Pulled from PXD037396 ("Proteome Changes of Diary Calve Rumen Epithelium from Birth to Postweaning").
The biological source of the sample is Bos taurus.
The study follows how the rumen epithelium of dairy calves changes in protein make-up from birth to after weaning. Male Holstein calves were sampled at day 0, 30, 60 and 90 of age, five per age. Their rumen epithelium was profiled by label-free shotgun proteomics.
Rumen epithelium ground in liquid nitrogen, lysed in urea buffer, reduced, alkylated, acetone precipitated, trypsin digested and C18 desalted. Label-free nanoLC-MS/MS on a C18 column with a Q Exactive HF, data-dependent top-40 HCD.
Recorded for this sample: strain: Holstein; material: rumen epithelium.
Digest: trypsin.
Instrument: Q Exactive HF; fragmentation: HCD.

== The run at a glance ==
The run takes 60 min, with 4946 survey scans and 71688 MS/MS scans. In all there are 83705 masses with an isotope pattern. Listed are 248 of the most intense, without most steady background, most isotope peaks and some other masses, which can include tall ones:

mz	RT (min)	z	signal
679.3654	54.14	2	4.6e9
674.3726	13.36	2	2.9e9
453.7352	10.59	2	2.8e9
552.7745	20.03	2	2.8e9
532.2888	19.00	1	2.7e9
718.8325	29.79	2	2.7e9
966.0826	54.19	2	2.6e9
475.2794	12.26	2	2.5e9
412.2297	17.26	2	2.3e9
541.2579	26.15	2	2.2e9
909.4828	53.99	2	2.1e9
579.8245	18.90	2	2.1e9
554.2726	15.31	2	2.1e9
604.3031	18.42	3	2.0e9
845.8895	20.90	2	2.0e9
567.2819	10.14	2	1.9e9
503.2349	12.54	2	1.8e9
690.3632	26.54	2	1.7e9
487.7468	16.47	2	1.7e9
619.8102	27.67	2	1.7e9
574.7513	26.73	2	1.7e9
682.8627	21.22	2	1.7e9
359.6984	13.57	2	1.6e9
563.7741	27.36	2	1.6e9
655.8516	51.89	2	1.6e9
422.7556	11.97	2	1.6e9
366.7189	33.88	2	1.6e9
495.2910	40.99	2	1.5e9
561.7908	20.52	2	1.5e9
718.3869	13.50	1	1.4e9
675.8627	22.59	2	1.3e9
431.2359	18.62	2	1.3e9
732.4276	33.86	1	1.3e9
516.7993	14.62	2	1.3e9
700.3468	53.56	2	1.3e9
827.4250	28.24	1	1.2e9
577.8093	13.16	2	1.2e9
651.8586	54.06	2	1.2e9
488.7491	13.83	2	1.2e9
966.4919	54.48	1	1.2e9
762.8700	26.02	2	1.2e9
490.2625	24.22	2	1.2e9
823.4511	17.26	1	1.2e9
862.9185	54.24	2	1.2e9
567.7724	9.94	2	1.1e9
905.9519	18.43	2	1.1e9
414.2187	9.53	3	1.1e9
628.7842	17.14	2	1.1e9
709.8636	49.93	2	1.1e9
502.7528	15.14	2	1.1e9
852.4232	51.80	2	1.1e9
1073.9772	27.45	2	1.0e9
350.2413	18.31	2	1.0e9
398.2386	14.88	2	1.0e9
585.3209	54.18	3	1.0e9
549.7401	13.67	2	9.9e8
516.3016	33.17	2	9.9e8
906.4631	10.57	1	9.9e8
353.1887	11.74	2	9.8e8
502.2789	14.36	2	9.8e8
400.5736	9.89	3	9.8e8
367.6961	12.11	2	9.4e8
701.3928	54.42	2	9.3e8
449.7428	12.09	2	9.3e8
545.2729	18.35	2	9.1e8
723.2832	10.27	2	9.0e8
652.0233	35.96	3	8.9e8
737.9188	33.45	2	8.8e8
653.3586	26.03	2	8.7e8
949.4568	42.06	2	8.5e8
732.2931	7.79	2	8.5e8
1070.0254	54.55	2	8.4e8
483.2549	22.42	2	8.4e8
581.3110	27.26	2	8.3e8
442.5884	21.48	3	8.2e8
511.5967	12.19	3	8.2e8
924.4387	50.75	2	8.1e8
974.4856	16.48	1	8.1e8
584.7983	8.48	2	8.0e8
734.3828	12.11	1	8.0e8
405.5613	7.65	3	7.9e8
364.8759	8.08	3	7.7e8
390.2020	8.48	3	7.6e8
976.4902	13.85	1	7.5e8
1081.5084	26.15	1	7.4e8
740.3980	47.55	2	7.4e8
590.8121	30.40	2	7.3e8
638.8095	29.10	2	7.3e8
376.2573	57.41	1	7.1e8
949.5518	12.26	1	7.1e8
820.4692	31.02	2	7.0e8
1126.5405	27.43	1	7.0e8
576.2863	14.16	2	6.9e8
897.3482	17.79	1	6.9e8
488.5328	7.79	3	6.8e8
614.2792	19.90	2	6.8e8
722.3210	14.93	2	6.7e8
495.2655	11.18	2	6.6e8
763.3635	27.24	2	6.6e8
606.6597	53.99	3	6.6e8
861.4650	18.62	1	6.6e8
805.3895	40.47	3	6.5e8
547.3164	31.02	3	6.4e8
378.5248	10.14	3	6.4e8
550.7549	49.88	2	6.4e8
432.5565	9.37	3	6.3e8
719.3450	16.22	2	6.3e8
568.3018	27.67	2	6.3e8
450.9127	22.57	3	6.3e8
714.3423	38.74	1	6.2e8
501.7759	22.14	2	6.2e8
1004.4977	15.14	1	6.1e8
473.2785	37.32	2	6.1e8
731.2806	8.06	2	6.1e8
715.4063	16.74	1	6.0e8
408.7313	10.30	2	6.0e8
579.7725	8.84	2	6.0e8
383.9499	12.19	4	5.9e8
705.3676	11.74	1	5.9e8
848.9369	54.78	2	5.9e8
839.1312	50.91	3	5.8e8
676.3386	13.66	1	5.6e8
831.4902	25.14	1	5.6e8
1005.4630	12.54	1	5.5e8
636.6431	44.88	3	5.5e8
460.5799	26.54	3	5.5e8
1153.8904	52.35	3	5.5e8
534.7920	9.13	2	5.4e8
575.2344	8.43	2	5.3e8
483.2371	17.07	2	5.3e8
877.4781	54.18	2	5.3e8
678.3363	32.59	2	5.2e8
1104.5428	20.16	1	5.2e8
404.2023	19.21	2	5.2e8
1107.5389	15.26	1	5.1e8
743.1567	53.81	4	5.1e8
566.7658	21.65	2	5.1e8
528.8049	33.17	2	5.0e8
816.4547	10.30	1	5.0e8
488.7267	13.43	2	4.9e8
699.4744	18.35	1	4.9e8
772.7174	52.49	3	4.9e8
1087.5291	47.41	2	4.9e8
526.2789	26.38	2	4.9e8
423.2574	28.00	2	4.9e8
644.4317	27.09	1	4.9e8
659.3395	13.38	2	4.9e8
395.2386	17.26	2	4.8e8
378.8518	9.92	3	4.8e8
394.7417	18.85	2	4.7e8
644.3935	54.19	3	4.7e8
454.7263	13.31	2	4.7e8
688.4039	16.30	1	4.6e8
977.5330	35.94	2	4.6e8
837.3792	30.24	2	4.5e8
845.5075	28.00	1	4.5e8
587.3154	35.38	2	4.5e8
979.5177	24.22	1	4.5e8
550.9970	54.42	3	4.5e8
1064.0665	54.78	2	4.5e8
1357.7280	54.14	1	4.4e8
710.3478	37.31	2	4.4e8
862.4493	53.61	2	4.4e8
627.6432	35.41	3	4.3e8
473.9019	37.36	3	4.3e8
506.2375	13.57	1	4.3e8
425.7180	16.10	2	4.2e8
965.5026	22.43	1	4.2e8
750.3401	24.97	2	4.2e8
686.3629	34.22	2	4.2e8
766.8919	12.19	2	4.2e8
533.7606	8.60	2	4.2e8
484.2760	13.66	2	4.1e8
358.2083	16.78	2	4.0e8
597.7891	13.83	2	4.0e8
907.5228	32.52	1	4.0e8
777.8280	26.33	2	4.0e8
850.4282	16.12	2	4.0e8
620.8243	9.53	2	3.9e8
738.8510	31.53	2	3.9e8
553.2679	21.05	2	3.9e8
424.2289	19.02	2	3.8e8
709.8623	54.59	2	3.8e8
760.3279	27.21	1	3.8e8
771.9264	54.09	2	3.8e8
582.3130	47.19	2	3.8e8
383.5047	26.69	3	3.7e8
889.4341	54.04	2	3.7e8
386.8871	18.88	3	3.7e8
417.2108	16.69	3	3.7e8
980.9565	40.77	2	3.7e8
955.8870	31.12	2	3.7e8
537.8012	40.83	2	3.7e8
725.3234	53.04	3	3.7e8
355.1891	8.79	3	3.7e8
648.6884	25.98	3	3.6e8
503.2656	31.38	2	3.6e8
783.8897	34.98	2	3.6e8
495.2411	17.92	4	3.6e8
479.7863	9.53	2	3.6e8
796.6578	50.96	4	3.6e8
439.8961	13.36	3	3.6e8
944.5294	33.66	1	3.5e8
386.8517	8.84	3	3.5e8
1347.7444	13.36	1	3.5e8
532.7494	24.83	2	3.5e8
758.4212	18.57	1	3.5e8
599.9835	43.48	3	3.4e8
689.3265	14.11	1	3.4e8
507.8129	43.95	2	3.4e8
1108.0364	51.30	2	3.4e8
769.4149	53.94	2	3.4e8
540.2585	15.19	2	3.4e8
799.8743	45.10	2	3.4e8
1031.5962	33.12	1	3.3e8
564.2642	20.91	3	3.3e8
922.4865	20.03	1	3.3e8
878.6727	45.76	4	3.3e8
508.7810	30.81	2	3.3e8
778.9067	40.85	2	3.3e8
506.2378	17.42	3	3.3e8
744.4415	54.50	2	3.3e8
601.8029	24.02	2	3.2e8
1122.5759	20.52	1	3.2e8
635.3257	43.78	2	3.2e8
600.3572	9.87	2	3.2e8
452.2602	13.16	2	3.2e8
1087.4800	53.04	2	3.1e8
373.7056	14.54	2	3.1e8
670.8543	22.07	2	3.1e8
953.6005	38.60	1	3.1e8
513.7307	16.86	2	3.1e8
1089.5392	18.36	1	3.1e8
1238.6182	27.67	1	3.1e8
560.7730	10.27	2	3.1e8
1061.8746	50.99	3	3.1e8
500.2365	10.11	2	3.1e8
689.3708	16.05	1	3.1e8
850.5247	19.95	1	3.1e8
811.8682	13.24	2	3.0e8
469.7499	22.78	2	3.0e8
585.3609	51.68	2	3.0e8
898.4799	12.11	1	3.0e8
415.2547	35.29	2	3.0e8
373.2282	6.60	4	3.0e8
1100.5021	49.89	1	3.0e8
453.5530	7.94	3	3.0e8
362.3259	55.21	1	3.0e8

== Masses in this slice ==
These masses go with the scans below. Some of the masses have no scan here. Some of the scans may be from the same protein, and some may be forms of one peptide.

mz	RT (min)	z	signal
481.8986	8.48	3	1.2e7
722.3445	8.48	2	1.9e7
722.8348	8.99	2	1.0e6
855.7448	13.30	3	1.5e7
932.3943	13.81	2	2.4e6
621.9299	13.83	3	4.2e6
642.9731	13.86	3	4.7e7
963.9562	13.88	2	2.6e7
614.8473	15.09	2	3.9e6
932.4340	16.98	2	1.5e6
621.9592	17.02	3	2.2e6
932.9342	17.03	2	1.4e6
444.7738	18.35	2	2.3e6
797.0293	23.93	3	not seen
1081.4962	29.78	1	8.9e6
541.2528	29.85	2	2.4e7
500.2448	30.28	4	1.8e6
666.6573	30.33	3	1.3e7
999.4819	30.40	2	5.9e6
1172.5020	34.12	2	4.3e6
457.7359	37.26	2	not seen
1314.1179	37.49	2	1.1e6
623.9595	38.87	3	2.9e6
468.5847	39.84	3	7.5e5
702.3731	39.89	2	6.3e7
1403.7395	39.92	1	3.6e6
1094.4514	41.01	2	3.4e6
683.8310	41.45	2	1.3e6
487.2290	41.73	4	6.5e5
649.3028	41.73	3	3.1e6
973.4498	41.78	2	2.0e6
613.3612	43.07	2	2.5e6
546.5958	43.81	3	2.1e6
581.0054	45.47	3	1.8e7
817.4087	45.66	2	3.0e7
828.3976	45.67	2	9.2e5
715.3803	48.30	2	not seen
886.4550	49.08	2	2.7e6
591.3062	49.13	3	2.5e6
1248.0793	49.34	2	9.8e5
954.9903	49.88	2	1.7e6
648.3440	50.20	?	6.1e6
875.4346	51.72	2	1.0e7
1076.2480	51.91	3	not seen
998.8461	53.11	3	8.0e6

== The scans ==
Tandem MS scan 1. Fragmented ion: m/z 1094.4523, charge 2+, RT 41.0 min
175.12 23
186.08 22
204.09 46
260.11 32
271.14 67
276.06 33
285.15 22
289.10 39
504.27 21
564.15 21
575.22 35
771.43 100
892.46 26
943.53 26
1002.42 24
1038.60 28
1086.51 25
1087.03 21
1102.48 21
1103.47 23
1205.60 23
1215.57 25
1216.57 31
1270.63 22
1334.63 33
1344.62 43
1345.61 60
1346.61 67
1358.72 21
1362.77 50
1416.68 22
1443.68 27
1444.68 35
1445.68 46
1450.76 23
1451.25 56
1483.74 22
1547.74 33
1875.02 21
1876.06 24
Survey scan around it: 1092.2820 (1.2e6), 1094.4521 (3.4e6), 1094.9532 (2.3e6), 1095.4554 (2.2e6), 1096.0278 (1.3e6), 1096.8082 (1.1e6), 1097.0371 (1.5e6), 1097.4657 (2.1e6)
Likeliest peptide: RC(cam)EEPESLTLEVC(cam)QC(cam)DY (confidence 0.85)
Annotated peaks: b12 13C2 at 1445.68, b11 at 1344.62, b12 13C at 1444.68, b10 13C at 1216.57, b12 at 1443.68, b10 at 1215.57, b9 at 1102.48

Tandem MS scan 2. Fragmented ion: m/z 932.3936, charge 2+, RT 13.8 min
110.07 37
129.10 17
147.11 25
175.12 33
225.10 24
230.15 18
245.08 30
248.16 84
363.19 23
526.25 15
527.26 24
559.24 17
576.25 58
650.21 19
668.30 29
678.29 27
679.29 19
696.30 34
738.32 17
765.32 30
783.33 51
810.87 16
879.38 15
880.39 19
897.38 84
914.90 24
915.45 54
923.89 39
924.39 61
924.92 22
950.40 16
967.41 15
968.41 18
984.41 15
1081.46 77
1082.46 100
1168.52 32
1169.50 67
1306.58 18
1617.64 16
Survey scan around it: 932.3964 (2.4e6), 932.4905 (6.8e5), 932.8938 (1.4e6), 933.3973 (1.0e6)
Likeliest peptide: EDLNSHSPSPGGC(cam)YDTK (confidence 0.99)
Annotated peaks: y10 13C at 1082.46, y8 at 897.38, y2 at 248.16, y10 at 1081.46, precursor-NH3^2+ 13C at 924.39, b7 at 783.33, precursor-NH3^2+ at 923.89, imm(H) at 110.07, b6 at 696.30, y11 at 1168.52, b7-H2O at 765.32, b2 at 245.08, a6 at 668.30, b6-H2O at 678.29, y1 at 147.11, SH internal at 225.10, y3 at 363.19, b8 at 880.39, b9 13C at 968.41, y2-H2O at 230.15, b5 at 559.24, y1-H2O at 129.10, b9-NH3 at 950.40, y4 at 526.25, y9 at 984.41, b9 at 967.41, y8-H2O at 879.38

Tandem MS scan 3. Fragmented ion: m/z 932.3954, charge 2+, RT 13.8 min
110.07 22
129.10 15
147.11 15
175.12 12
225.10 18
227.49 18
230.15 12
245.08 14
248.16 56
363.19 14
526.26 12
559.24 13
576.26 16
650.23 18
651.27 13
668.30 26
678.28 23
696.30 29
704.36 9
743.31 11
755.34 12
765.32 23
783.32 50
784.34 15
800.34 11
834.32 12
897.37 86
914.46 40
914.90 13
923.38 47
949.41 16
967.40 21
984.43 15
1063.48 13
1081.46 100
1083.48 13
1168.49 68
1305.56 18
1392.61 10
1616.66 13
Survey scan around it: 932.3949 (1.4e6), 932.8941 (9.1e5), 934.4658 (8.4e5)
Same precursor as scan 2 and at about the same time. Shared peaks include scan 2's b9, y1, y2, y3, y4, y8, y10 and y11.
Likeliest peptide: EDLNSHSPSPGGC(cam)YDTK (confidence 0.99)
Annotated peaks: y10 at 1081.46, y8 at 897.37, y11 at 1168.49, y2 at 248.16, b7 at 783.32, precursor-H2O^2+ at 923.38, b6 at 696.30, a6 at 668.30, b7-H2O at 765.32, b6-H2O at 678.28, imm(H) at 110.07, b9 at 967.40, y12 at 1305.56, b9-H2O at 949.41, y1-H2O at 129.10, y1 at 147.11, b2 at 245.08, y3 at 363.19, b5 at 559.24, y4 at 526.26, y2-H2O at 230.15, y6 at 743.31, y7 at 800.34, y13 at 1392.61

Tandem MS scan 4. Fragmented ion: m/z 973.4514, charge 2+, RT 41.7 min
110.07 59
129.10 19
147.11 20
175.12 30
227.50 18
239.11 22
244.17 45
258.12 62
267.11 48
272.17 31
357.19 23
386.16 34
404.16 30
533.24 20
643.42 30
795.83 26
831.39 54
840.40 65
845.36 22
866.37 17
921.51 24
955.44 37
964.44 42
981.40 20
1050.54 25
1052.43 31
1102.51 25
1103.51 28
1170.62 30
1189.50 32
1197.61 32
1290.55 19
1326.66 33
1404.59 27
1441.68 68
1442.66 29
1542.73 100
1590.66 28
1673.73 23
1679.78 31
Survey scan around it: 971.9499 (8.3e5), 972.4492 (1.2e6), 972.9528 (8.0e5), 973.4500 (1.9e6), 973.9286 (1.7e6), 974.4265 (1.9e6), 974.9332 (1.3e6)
Likeliest peptide: EHHTDEFEYDELILR (confidence 0.99)
Annotated peaks: y12 at 1542.73, y11 at 1441.68, y13^2+ at 840.40, imm(H) at 110.07, y13-H2O^2+ at 831.39, b2 at 267.11, precursor-H2O^2+ at 964.44, b3-H2O at 386.16, y10 at 1326.66, y9 at 1197.61, y13 at 1679.78, y1 at 175.12, b3 at 404.16, y5 at 643.42, y8 at 1050.54, y7 at 921.51, a2 at 239.11

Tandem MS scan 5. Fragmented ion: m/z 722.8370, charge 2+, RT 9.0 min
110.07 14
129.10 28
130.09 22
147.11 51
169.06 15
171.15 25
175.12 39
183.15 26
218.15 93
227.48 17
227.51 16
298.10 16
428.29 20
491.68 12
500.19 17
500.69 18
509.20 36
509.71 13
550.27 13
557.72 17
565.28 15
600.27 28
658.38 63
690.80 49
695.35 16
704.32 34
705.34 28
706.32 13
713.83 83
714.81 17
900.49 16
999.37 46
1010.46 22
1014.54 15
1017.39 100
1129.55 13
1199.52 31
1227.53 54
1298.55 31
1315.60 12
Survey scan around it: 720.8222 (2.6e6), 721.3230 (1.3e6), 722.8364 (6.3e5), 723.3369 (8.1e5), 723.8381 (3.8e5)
Likeliest peptide: EGEDNSNRN(deam)PIAK (confidence 0.95)
Annotated peaks: b9 at 1017.39, y2 at 218.15, precursor-H2O^2+ at 713.83, b11 at 1227.53, y1 at 147.11, b9-H2O at 999.37, b9^2+ at 509.20, a11 at 1199.52, b12 at 1298.55, y1-H2O at 129.10, y1-NH3 at 130.09, y4 at 428.29, b9-NH3^2+ at 500.69, b10^2+ at 557.72, b9-H2O^2+ at 500.19, y8 at 900.49, b3-H2O at 298.10, y9 at 1014.54, b2-H2O at 169.06, y10^2+ at 565.28, y10 at 1129.55

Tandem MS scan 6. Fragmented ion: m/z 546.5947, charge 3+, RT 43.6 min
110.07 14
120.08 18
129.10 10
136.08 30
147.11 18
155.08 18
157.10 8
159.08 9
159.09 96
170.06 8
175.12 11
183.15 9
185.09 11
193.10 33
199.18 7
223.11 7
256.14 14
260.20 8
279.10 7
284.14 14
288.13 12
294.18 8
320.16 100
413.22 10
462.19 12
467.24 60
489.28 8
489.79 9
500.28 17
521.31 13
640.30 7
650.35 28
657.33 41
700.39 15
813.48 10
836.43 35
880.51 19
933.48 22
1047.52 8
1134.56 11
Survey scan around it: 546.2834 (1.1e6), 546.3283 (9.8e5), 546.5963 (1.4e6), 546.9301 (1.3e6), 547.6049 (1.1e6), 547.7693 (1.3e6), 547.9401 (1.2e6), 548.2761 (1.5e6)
Likeliest peptide: GYWPSYNIPFHEK (confidence 0.90)
Annotated peaks: y5-H2O^2+ at 320.16, imm(W) at 159.09, y5 at 657.33, a2 at 193.10, imm(Y) at 136.08, imm(F) at 120.08, y1 at 147.11, imm(H) at 110.07, WP-CO internal at 256.14, WP internal at 284.14, PSYN internal at 462.19, y9 at 1134.56, PS internal at 185.09, y1-H2O at 129.10, y8 at 1047.52, PS-CO internal at 157.10, y5-NH3 at 640.30

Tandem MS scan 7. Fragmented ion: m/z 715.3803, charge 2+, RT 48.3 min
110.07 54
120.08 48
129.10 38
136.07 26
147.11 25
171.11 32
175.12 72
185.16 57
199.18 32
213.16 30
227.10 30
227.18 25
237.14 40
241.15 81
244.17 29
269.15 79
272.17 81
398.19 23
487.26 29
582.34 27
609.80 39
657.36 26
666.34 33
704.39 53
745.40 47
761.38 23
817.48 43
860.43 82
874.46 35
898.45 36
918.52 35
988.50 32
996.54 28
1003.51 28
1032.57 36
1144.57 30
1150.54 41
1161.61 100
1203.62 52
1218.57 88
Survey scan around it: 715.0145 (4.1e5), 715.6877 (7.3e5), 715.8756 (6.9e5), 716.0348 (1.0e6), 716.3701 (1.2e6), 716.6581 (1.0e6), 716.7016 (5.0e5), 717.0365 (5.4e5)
Likeliest peptide: (+26)-IEENTLSSELLR (confidence 0.75)
Annotated peaks: y10 at 1161.61, a2 at 241.15, b2 at 269.15, y1 at 175.12, y6 at 704.39, y7 at 817.48, y9 at 1032.57, y8 at 918.52, y10-NH3 at 1144.57, b3 at 398.19

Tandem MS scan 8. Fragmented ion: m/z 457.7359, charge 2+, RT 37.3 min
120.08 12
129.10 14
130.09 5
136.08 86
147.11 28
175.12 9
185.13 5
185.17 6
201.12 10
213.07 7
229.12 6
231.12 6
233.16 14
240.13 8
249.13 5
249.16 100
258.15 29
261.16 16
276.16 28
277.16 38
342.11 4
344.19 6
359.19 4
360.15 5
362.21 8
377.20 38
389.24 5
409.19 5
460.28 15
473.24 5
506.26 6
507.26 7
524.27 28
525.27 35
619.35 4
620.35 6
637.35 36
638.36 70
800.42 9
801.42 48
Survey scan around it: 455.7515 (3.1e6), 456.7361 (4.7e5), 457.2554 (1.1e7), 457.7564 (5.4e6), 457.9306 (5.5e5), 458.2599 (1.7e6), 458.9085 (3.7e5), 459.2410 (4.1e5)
Likeliest peptide: C(pyrocam)PTIALEK (confidence 0.70)
Annotated peaks: y2-H2O at 258.15, y2 at 276.16, y1 at 147.11, y4 at 460.28, y1-H2O at 129.10, a2 at 213.07, y1-NH3 at 130.09, y3 at 389.24, b3 at 342.11

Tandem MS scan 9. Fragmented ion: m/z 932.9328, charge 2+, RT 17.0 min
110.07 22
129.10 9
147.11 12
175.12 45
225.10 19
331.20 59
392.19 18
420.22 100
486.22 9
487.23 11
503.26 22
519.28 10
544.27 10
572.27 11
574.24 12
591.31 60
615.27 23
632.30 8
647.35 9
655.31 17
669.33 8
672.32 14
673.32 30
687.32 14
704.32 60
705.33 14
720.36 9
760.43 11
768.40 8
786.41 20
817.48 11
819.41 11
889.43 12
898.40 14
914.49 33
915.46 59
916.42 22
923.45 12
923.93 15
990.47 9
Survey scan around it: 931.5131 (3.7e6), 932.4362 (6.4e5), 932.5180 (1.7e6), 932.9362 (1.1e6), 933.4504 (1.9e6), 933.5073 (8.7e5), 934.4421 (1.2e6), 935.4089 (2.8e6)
Likeliest peptide: HSTGGTNKDFGEGAINMK selected as M+1 (confidence 0.80)
Annotated peaks: imm(H) at 110.07, b2 at 225.10, y3 at 392.19, precursor-NH3^2+ at 923.93, b9 at 898.40, y1 at 147.11, y8 at 819.41, y1-H2O at 129.10

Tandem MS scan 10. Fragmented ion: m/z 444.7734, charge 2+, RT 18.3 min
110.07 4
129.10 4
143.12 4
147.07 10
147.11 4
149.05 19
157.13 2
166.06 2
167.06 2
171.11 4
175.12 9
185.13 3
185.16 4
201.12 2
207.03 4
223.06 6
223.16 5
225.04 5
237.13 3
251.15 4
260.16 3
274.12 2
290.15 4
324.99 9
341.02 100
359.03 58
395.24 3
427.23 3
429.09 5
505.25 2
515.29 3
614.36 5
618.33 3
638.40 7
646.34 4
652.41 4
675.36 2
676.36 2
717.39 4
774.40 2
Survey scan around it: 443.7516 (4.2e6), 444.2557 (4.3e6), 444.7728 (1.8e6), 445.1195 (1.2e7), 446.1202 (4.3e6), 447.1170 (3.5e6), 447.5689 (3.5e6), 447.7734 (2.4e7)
Likeliest peptide: VHLAHALK (confidence 0.30)
Annotated peaks: imm(H) at 110.07, y1 at 147.11, y1-H2O at 129.10, y6 at 652.41, y7^2+ at 395.24, b2 at 237.13

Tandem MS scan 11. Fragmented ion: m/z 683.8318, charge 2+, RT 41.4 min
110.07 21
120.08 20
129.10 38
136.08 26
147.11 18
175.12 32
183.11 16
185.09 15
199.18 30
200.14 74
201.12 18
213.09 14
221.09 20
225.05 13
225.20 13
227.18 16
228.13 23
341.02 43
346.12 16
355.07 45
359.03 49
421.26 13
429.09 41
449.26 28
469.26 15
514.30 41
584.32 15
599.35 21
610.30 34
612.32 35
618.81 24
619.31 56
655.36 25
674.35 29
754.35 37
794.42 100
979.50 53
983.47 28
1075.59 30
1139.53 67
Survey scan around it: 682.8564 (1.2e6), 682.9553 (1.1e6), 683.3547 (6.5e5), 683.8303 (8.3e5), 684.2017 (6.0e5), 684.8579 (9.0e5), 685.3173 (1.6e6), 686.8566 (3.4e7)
Likeliest peptide: NLC(cam)GQPEVFFR (confidence 0.99)
Annotated peaks: y6 at 794.42, a2 at 200.14, y9 at 1139.53, y8 at 979.50, y1 at 175.12, b2 at 228.13, imm(F) at 120.08, C(cam)GQ internal at 346.12, y3 at 469.26

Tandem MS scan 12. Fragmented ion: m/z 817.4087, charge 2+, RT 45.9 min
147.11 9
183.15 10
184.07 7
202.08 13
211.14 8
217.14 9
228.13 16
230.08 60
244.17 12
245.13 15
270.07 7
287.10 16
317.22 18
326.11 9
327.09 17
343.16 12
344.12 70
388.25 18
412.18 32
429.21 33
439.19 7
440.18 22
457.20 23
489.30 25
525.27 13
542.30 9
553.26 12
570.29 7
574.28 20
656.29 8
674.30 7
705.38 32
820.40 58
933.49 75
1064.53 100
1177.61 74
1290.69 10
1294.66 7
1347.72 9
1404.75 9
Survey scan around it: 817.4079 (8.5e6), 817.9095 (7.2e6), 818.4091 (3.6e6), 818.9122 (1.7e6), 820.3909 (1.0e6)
Likeliest peptide: NDGGLLMIDSETAGIK (confidence 0.99)
Annotated peaks: y10 at 1064.53, y9 at 933.49, y11 at 1177.61, b4 at 344.12, b2 at 230.08, y8 at 820.40, a5 at 429.21, y7 at 705.38, y5 at 489.30, b5 at 457.20, b5-NH3 at 440.18, y3 at 317.22, y4 at 388.25, b4-NH3 at 327.09, GGL internal at 228.13, b3 at 287.10, LM internal at 245.13, a2 at 202.08, DGGL internal at 343.16, b6-NH3 at 553.26, y12 at 1290.69, y14 at 1404.75, y1 at 147.11, LM-CO internal at 217.14, y13 at 1347.72, a6 at 542.30, b4-H2O at 326.11, b5-H2O at 439.19, b6 at 570.29, b3-NH3 at 270.07

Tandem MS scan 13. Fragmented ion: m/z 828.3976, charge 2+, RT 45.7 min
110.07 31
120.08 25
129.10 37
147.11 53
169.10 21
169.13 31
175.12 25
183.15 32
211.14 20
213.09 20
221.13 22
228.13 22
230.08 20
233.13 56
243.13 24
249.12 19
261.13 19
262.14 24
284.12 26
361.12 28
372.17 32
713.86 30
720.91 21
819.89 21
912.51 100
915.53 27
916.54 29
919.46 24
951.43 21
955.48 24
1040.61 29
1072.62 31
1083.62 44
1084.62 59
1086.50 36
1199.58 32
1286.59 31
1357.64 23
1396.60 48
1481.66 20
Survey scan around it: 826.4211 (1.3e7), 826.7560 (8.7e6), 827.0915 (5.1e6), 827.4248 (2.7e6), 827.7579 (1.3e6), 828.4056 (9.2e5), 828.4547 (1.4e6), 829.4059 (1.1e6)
Likeliest peptide: NDGGLLMIDSETAGIK with a sodium ion in place of a proton (+21.982 Da) (unlocalised) (confidence 0.40)
Annotated peaks: y1 at 147.11, b14 at 1396.60, y1-H2O at 129.10, y10 at 1086.50, y11 at 1199.58, y14^2+ at 713.86, y9 at 955.48, GGL internal at 228.13, b9 at 951.43, precursor-NH3^2+ at 819.89, b2 at 230.08

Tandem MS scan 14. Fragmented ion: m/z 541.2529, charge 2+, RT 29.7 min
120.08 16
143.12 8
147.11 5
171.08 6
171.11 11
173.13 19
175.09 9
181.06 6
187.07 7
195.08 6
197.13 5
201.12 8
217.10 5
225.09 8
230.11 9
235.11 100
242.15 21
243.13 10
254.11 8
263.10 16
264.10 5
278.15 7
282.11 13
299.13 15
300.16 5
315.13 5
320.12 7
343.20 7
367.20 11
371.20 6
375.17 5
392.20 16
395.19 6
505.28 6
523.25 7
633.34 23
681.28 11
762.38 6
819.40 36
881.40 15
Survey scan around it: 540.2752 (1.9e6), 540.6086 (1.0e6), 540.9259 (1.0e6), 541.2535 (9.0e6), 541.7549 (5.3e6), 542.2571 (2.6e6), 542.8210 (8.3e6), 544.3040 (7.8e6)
Likeliest peptide: DFGEGAINMK (confidence 0.99)
Annotated peaks: a2 at 235.11, y8 at 819.40, y6 at 633.34, GAI internal at 242.15, imm(F) at 120.08, b2 at 263.10, y3 at 392.20, b3 at 320.12, GE internal at 187.07, y2 at 278.15, EGAI internal at 371.20, y7 at 762.38, y4 at 505.28, y1 at 147.11, GEGA internal at 315.13, y3-NH3 at 375.17

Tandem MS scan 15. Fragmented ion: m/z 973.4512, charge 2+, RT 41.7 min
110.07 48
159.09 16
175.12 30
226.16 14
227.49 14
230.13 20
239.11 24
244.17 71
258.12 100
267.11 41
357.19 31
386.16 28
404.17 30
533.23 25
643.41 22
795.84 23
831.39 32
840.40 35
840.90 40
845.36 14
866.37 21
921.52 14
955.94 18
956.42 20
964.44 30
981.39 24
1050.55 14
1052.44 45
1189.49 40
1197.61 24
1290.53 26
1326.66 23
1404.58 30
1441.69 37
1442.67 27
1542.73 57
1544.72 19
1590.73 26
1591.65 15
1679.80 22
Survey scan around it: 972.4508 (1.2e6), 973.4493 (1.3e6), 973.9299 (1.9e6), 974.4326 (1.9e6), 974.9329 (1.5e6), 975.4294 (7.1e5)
The same precursor as scan 4 and at about the same time. Recurring here: scan 4's y5, y8, y9, y10, y11, y12, y13 and y13^2+.
Likeliest peptide: EHHTDEFEYDELILR (confidence 0.99)
Annotated peaks: y12 at 1542.73, imm(H) at 110.07, b2 at 267.11, y13^2+ 13C at 840.90, y11 at 1441.69, y13^2+ at 840.40, y13-H2O^2+ at 831.39, y1 at 175.12, precursor-H2O^2+ at 964.44, b3-H2O at 386.16, y9 at 1197.61, a2 at 239.11, y10 at 1326.66, y5 at 643.41, y13 at 1679.80, y8 at 1050.55

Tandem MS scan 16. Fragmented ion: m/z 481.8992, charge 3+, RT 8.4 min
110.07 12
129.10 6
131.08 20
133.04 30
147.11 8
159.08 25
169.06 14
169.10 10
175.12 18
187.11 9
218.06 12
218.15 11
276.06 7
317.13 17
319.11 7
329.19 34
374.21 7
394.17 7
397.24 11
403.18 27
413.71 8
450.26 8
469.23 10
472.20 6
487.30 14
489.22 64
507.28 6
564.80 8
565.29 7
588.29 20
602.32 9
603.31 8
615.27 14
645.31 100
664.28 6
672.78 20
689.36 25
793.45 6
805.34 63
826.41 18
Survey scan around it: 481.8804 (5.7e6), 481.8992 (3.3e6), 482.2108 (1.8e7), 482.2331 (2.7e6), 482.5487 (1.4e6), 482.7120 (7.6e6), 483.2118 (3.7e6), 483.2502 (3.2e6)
Against scan 5, the neutral mass is about 0.98 Da lighter. Shared peaks include scan 5's y1 and y2. Moved by the same mass, divided by the ion's charge: scan 5's y10^2+ to 564.80.
Likeliest peptide: EGEDNSNRNPIAK (confidence 0.90)
Annotated peaks: a2 at 159.08, b2-H2O at 169.06, y2 at 218.15, y10^2+ at 564.80, y1 at 147.11, y8^2+ at 450.26, y1-H2O at 129.10, y9^2+ at 507.28
Likely interfering peptide: VDC(cam)DQHSDIAQR, charge 3, m/z 481.88; its peaks: y1 at 175.12, y3 at 374.21, y4 at 487.30, y6 at 689.36, y7 at 826.41

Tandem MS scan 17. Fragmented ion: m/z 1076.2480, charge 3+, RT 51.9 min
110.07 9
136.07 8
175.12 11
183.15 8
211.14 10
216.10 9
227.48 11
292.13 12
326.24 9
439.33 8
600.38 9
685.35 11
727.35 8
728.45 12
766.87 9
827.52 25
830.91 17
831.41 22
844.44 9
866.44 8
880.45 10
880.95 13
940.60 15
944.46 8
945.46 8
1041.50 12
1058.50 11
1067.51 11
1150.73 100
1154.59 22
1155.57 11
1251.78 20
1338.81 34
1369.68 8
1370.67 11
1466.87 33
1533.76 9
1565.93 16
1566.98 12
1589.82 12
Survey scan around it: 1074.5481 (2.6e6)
Likeliest peptide: NKAEFHQSVISQYQVQSTPLIVQVINVR selected as M+1 (confidence 0.98)
Annotated peaks: y10 at 1150.73, y12 at 1338.81, y13 at 1466.87, y7 at 827.52, b10 at 1154.59, y11 at 1251.78, b14^2+ at 830.91, y14 at 1565.93, y8 at 940.60, b15^2+ 13C at 880.95, b9 at 1041.50, y6 at 728.45, QY internal at 292.13, b12^2+ at 685.35, y1 at 175.12, PL internal at 211.14, b15^2+ at 880.45, LIV internal at 326.24, imm(H) at 110.07, b13^2+ at 766.87, y5 at 600.38, b12 at 1369.68, PL-CO internal at 183.15, imm(Y) at 136.07, b16^2+ at 944.46, b6 at 727.35

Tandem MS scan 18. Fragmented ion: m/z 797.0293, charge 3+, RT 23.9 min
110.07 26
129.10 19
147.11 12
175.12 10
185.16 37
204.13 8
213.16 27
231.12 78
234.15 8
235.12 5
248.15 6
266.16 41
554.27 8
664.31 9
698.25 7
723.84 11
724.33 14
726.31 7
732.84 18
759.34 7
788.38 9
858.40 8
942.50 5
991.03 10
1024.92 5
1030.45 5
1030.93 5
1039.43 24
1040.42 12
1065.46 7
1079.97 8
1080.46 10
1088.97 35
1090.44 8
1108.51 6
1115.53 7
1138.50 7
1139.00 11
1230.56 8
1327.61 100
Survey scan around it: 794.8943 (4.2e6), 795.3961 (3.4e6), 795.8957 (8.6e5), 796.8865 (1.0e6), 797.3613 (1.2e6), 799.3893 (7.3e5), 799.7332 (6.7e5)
Likeliest peptide: LVVSGADRDGEGLSSQC(cam)EC(cam)SIK plus a sodium ion in place of a proton (+21.982 Da), site not determined (confidence 0.40)
Annotated peaks: a2 at 185.16, y20^2+ at 1088.97, b2 at 213.16, y19^2+ at 1039.43, y1-H2O at 129.10, y1 at 147.11, y21^2+ 13C at 1139.00, y20-NH3^2+ at 1080.46, y20^3+ at 726.31, y21^2+ at 1138.50, y21^3+ at 759.34

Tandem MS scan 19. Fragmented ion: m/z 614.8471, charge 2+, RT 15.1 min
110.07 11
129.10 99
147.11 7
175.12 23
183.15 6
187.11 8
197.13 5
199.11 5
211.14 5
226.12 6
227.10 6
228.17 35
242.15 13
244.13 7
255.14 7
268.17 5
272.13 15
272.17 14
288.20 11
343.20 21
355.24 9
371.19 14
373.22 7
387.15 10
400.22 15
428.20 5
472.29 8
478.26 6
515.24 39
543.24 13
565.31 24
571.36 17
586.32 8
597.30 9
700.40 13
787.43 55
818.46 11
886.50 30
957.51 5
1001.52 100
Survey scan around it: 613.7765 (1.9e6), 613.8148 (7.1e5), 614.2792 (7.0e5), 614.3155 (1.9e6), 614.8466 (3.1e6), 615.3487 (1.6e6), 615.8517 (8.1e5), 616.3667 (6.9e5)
Likeliest peptide: VKDVSEVVTPR (confidence 0.99)
Annotated peaks: y9 at 1001.52, y7 at 787.43, b2 at 228.17, y8 at 886.50, y10^2+ at 565.31, y1 at 175.12, b3 at 343.20, y5 at 571.36, y2 at 272.17, y6 at 700.40, y4 at 472.29, VS internal at 187.11, y2-NH3 at 255.14, KD internal at 244.13, y3 at 373.22, b2-NH3 at 211.14, TP internal at 199.11

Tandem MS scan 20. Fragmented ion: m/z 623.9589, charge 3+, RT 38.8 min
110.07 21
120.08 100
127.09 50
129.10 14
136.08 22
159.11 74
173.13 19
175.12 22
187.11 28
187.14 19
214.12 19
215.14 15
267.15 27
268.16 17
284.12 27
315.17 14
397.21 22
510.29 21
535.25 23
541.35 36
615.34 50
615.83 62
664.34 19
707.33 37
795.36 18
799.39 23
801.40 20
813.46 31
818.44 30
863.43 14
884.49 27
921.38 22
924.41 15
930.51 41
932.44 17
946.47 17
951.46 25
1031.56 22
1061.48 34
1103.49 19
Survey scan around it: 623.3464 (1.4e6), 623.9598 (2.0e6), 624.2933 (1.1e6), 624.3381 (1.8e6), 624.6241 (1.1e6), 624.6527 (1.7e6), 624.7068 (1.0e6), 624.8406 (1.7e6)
Likeliest peptide: DKYAGPYEFSVEHQSL (confidence 0.80)
Annotated peaks: imm(F) at 120.08, y7 at 799.39, b5 at 535.25, imm(Y) at 136.08, imm(H) at 110.07, b7 at 795.36, y8 at 946.47, b8 at 924.41

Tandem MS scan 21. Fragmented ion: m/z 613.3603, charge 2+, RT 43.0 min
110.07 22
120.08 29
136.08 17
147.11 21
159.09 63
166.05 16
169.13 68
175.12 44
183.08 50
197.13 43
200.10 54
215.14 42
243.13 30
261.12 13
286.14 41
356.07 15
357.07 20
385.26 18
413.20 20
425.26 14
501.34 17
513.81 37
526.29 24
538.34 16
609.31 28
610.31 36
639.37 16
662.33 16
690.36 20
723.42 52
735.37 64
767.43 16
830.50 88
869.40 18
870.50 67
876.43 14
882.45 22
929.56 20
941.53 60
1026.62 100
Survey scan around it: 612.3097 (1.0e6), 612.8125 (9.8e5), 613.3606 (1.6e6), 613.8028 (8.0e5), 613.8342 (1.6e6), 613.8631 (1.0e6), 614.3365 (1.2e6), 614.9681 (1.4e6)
Likeliest peptide: AQPVSEILQLK (confidence 0.99)
Annotated peaks: y9 at 1026.62, y7 at 830.50, b2 at 200.10, b2-NH3 at 183.08, y9^2+ at 513.81, PVSEI internal at 526.29, y1 at 147.11, y8 at 929.56, PVSE internal at 413.20, y4 at 501.34
Likely interfering peptide: DGLAFNALIHR, charge 2, m/z 613.83; its peaks: y1 at 175.12, b3 at 286.14, y3 at 425.26, y4 at 538.34, y6 at 723.42, y7 at 870.50, y8 at 941.53

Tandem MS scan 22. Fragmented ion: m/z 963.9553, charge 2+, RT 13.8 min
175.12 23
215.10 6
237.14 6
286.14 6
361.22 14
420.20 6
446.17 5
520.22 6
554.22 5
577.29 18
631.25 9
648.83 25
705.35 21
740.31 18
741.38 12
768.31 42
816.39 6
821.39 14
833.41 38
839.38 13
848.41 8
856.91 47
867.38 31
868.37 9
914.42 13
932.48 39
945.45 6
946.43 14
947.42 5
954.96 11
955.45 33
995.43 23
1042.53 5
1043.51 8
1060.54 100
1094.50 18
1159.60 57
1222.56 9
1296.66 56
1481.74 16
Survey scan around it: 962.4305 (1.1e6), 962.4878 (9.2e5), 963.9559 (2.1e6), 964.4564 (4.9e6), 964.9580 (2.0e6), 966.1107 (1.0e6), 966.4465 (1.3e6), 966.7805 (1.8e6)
Likeliest peptide: VDAC(cam)GQHVQVQQSESVR (confidence 0.99)
Annotated peaks: y9 at 1060.54, y10 at 1159.60, y11 at 1296.66, y15^2+ at 856.91, b7 at 768.31, y8 at 932.48, y7 at 833.41, precursor-NH3^2+ at 955.45, b8 at 867.38, y11^2+ at 648.83, y1 at 175.12, b9 at 995.43, y6 at 705.35, a7 at 740.31, b10 at 1094.50, y5 at 577.29, y13 at 1481.74, y14^2+ at 821.39, y3 at 361.22, y16^2+ at 914.42, a8 at 839.38, y13^2+ at 741.38, precursor-H2O^2+ at 954.96, b6 at 631.25, b11 at 1222.56, y9-NH3 at 1043.51, b3 at 286.14, b2 at 215.10, y7-NH3 at 816.39, HV internal at 237.14, y9-H2O at 1042.53, b4 at 446.17

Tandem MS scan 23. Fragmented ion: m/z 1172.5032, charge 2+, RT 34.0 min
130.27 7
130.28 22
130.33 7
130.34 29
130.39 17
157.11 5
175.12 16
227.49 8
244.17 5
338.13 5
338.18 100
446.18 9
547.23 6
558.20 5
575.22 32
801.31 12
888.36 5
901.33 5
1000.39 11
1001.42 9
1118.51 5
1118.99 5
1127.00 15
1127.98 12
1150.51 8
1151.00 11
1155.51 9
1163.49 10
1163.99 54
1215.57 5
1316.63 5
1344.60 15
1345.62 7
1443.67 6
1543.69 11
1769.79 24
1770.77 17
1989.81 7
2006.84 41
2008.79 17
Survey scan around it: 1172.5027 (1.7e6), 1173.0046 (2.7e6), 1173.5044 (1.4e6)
Relative to scan 1, the neutral mass is about 156.10 Da heavier. Shared peaks include scan 1's b10, b11 and b12.
Likeliest peptide: RC(cam)EEPESLTLEVC(cam)QC(cam)DYR (confidence 0.99)
Annotated peaks: y2 at 338.18, precursor-NH3^2+ at 1163.99, b16 at 2006.84, b4 at 575.22, y14 at 1769.79, y1 at 175.12, b11 at 1344.60, b6 at 801.31, y12 at 1543.69, y7 at 1000.39, precursor-H2O^2+ at 1163.49, b3 at 446.18, b8 at 1001.42, b16-NH3 at 1989.81, a4 at 547.23, b12 at 1443.67, y1-H2O at 157.11, y6 at 901.33, b4-NH3 at 558.20, b7 at 888.36, b10 at 1215.57

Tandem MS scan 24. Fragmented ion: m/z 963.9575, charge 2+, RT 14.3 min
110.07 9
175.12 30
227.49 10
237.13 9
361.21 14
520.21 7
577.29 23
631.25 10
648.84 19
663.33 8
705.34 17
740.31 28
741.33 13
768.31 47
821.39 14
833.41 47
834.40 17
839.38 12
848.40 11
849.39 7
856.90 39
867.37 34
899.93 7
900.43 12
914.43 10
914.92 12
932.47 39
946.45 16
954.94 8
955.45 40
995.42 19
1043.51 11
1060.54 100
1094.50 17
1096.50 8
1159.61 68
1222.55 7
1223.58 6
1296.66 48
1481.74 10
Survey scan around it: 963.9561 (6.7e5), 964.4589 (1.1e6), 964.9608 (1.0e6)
The same precursor as scan 22. Recurring here: that scan's y9, y10, y11, y11^2+, y13, y14^2+, y15^2+ and y16^2+.
Likeliest peptide: VDAC(cam)GQHVQVQQSESVR (confidence 0.99)
Annotated peaks: y9 at 1060.54, y10 at 1159.61, y11 at 1296.66, y7 at 833.41, b7 at 768.31, precursor-NH3^2+ at 955.45, y8 at 932.47, y15^2+ at 856.90, b8 at 867.37, y1 at 175.12, a7 at 740.31, y5 at 577.29, b9 at 995.42, y11^2+ at 648.84, y6 at 705.34, b10 at 1094.50, y3 at 361.21, y14^2+ at 821.39, a8 at 839.38, y16^2+ 13C at 914.92, y9-NH3 at 1043.51, y15-NH3^2+ at 848.40, y13 at 1481.74, b6 at 631.25, y16^2+ at 914.43, HV internal at 237.13, imm(H) at 110.07, precursor-H2O^2+ at 954.94, b11 at 1222.55

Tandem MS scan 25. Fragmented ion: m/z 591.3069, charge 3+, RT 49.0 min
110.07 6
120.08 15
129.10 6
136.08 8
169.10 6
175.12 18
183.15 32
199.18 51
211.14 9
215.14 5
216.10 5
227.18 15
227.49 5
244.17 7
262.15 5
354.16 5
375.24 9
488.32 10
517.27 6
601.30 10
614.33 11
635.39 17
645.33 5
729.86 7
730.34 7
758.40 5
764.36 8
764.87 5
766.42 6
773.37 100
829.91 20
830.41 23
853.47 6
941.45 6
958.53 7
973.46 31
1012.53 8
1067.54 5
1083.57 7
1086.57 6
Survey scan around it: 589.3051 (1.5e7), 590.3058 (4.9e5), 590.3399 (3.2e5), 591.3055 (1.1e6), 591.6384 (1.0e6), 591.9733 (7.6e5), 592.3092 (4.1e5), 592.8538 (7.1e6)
Likeliest peptide: IISQEPAGTSMFLLSR with a sodium ion in place of a proton (+21.982 Da) (unlocalised) (confidence 0.90)
Annotated peaks: y14^2+ at 773.37, a2 at 199.18, y15^2+ 13C at 830.41, y15^2+ at 829.91, y1 at 175.12, y5 at 635.39, b2 at 227.18, imm(F) at 120.08, y4 at 488.32, y3 at 375.24, y14-H2O^2+ at 764.36, y13^2+ at 729.86, PA internal at 169.10, y7 at 853.47, y6 at 766.42, y2 at 262.15

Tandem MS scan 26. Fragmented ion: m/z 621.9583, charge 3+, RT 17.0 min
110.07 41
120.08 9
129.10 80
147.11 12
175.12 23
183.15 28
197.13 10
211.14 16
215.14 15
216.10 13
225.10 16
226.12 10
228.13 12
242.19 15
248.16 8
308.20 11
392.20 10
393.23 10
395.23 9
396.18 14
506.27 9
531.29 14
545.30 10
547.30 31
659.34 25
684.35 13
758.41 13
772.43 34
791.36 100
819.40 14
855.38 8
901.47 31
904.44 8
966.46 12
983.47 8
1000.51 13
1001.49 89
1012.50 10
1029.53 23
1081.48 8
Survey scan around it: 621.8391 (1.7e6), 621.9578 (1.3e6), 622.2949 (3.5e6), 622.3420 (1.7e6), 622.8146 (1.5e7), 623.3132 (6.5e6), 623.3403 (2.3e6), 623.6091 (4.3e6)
Against scan 14, the neutral mass is about 782.36 Da heavier. Shared peaks include scan 14's y1, y3 and y8.
Likeliest peptide: HSTGGTNKDFGEGAINMK (confidence 0.90)
Annotated peaks: y1-H2O at 129.10, imm(H) at 110.07, b2 at 225.10, y8 at 819.40, y1 at 147.11, y9 at 966.46, y3 at 392.20, imm(F) at 120.08, y17-NH3^2+ at 855.38, y10 at 1081.48

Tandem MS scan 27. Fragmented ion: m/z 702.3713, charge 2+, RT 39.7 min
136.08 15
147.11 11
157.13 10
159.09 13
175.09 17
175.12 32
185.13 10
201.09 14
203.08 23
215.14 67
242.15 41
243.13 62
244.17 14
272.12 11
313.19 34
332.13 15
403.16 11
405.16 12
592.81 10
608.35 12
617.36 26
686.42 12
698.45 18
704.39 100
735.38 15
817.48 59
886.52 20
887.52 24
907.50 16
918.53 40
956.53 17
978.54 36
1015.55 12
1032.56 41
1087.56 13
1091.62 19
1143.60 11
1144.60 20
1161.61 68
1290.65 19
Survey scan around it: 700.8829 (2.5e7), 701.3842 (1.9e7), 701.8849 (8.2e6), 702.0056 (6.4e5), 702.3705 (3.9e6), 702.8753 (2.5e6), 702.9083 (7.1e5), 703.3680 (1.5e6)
Likeliest peptide: IEENTLSSELLR (confidence 0.99)
Annotated peaks: y6 at 704.39, y10 at 1161.61, a2 at 215.14, b2 at 243.13, y7 at 817.48, y9 at 1032.56, y8 at 918.53, y1 at 175.12, y5 at 617.36, y11 at 1290.65, y10-H2O at 1143.60

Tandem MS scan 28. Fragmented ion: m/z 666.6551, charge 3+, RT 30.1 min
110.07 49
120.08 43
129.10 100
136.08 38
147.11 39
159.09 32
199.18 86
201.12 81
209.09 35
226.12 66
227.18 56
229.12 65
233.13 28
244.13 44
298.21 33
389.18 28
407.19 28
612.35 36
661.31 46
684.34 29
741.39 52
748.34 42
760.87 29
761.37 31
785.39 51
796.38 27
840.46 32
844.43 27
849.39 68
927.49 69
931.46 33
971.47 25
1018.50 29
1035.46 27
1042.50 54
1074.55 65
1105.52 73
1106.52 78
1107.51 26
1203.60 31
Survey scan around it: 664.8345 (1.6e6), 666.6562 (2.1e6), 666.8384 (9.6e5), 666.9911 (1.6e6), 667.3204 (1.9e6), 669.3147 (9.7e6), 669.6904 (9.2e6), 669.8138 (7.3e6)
Likeliest peptide: DKYAGPYEFSVEHQSLK (confidence 0.99)
Annotated peaks: y1-H2O at 129.10, y8 at 927.49, b2-H2O at 226.12, y9 at 1074.55, y6 at 741.39, imm(H) at 110.07, b2 at 244.13, imm(F) at 120.08, y1 at 147.11, imm(Y) at 136.08, y5 at 612.35, y7 at 840.46, y13^2+ 13C at 761.37, y10 at 1203.60, y13^2+ at 760.87, b3-H2O at 389.18, b3 at 407.19, y14^2+ at 796.38
Likely interfering peptide: LIAWTSPQNM(ox)R, charge 2, m/z 666.84; its peaks: b2 at 227.18, b3 at 298.21, y5 at 661.31, y6 at 748.34, y7 at 849.39, y8 at 1035.46

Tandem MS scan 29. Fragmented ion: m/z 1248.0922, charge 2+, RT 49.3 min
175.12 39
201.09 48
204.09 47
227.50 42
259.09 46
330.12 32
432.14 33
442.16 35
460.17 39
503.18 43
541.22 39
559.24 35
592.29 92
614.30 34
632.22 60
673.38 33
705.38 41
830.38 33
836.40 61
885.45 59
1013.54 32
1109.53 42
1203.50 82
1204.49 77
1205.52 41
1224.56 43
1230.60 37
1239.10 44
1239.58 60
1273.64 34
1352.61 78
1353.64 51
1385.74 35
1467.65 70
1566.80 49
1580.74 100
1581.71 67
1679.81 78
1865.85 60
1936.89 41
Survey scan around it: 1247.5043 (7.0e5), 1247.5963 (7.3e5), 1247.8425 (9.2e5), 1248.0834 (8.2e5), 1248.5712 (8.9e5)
Likeliest peptide: (ac)-MEEAEYESVLC(cam)VKPDVHVYR (confidence 0.90)
Annotated peaks: b5 at 632.22, precursor-NH3^2+ at 1239.58, y7 at 885.45, b4 at 503.18, b10-H2O at 1205.52, y1 at 175.12, y11 at 1385.74, b3 at 432.14, y5 at 673.38

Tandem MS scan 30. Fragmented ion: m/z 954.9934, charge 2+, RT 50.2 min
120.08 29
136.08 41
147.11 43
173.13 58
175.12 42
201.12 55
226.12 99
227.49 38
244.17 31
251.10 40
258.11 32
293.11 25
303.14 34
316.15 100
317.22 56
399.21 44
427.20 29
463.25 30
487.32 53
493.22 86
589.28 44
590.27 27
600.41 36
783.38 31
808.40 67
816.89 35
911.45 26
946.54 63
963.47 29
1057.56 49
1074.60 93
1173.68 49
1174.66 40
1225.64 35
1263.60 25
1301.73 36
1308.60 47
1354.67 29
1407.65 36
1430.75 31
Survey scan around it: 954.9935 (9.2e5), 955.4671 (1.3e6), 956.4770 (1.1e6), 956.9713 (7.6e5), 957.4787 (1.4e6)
Likeliest peptide: SLDYEQVQSMQLGIAVK (confidence 0.99)
Annotated peaks: b3 at 316.15, y10 at 1074.60, y9 at 946.54, a2 at 173.13, y3 at 317.22, b2 at 201.12, y5 at 487.32, y11 at 1173.68, y10-NH3 at 1057.56, y1 at 147.11, imm(Y) at 136.08, y12 at 1301.73, y6 at 600.41, EQ internal at 258.11, y13 at 1430.75

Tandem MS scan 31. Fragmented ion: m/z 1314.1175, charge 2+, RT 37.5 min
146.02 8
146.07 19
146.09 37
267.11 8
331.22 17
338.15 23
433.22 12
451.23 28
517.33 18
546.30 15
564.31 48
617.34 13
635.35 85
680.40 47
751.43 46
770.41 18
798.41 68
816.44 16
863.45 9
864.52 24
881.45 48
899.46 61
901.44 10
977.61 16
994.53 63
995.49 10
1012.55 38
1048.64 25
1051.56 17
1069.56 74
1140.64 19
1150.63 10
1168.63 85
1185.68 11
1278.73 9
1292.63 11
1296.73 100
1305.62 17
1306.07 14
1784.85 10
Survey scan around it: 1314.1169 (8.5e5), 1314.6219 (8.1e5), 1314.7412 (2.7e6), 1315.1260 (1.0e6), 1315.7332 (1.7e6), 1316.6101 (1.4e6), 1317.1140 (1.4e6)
Likeliest peptide: WGGNPWQPPTTPSPEPEPEPDRR (confidence 0.60)
Annotated peaks: precursor-NH3^2+ at 1305.62, y2 at 331.22, y16-NH3 at 1784.85, y16^2+ at 901.44, y8 at 995.49

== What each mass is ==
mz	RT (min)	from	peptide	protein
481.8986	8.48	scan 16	EGEDNSNRNPIAK	DSG3
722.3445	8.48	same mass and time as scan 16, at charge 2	EGEDNSNRNPIAK	DSG3
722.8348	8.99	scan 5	EGEDNSNRN(deam)PIAK	DSG3
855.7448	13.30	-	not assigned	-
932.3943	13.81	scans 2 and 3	EDLNSHSPSPGGC(cam)YDTK	PLBD1
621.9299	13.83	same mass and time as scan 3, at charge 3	EDLNSHSPSPGGC(cam)YDTK	PLBD1
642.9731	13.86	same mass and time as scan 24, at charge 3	VDAC(cam)GQHVQVQQSESVR	DSG3
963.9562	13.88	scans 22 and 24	VDAC(cam)GQHVQVQQSESVR	DSG3
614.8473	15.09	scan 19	VKDVSEVVTPR	CFB
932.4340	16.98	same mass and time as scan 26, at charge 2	HSTGGTNKDFGEGAINMK	DSG3
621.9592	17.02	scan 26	HSTGGTNKDFGEGAINMK	DSG3
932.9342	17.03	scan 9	HSTGGTNKDFGEGAINMK selected as M+1 (uncertain)	DSG3, if the peptide is right
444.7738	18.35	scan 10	VHLAHALK (only a guess)	ACAT1, if the peptide is right
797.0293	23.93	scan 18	LVVSGADRDGEGLSSQC(cam)EC(cam)SIK, carrying a sodium ion in place of a proton (+21.982 Da) at an undetermined site (only a guess)	DSG3, if the peptide is right
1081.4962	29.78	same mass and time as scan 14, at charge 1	DFGEGAINMK	DSG3
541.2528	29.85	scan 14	DFGEGAINMK	DSG3
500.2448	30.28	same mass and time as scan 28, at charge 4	DKYAGPYEFSVEHQSLK	DSG3
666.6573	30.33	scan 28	DKYAGPYEFSVEHQSLK	DSG3
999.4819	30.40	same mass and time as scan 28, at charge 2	DKYAGPYEFSVEHQSLK	DSG3
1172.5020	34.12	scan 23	RC(cam)EEPESLTLEVC(cam)QC(cam)DYR	DSG3
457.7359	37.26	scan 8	C(pyrocam)PTIALEK (uncertain)	DSG3, if the peptide is right
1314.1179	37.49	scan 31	WGGNPWQPPTTPSPEPEPEPDRR (uncertain)	TGM1, if the peptide is right
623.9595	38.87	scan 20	DKYAGPYEFSVEHQSL (uncertain)	DSG3, if the peptide is right
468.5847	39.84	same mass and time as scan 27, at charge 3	IEENTLSSELLR	DSG3
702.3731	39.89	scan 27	IEENTLSSELLR	DSG3
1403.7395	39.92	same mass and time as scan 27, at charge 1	IEENTLSSELLR	DSG3
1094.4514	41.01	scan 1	RC(cam)EEPESLTLEVC(cam)QC(cam)DY	DSG3
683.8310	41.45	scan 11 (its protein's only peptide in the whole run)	NLC(cam)GQPEVFFR	SMUG1 (rests on one peptide)
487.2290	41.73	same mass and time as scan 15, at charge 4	EHHTDEFEYDELILR	TGM1
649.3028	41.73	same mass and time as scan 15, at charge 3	EHHTDEFEYDELILR	TGM1
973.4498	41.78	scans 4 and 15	EHHTDEFEYDELILR	TGM1
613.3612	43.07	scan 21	AQPVSEILQLK	ENPP3
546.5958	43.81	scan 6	GYWPSYNIPFHEK	PLBD1
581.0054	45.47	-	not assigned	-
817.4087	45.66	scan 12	NDGGLLMIDSETAGIK	DSG3
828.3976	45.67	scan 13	NDGGLLMIDSETAGIK with a sodium ion in place of a proton (+21.982 Da); the site is not settled (only a guess)	DSG3, if the peptide is right
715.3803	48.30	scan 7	(+26)-IEENTLSSELLR (uncertain)	DSG3, if the peptide is right
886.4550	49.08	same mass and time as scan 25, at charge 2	IISQEPAGTSMFLLSR + a sodium ion in place of a proton (+21.982 Da) (site open)	DSG3
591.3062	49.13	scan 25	IISQEPAGTSMFLLSR plus a sodium ion in place of a proton (+21.982 Da), site not determined	DSG3
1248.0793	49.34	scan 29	(ac)-MEEAEYESVLC(cam)VKPDVHVYR	NECAP2
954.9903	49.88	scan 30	SLDYEQVQSMQLGIAVK	DSG3
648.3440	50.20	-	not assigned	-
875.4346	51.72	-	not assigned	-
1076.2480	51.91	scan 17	NKAEFHQSVISQYQVQSTPLIVQVINVR selected as M+1	DSG3
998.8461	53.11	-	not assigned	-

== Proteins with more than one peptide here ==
- Scans 1, 5, 12, 14, 16, 17, 22, 23, 24, 25, 26, 27, 28 and 30: 12 peptides of Desmoglein 3 (DSG3, E1BM91). These scans cover residues 59-71, 197-212, 275-286, 333-377, 429-444, 518-534, 575-592, 757-774 and 868-884 of its 988 residues. Scans 7, 8, 9, 13, 18 and 20 may belong here too.
- Scans 2, 3 and 6: 2 peptides of Phospholipase B-like 1 (PLBD1, Q9GL30). These scans cover residues 393-405 and 474-490 of its 545 residues.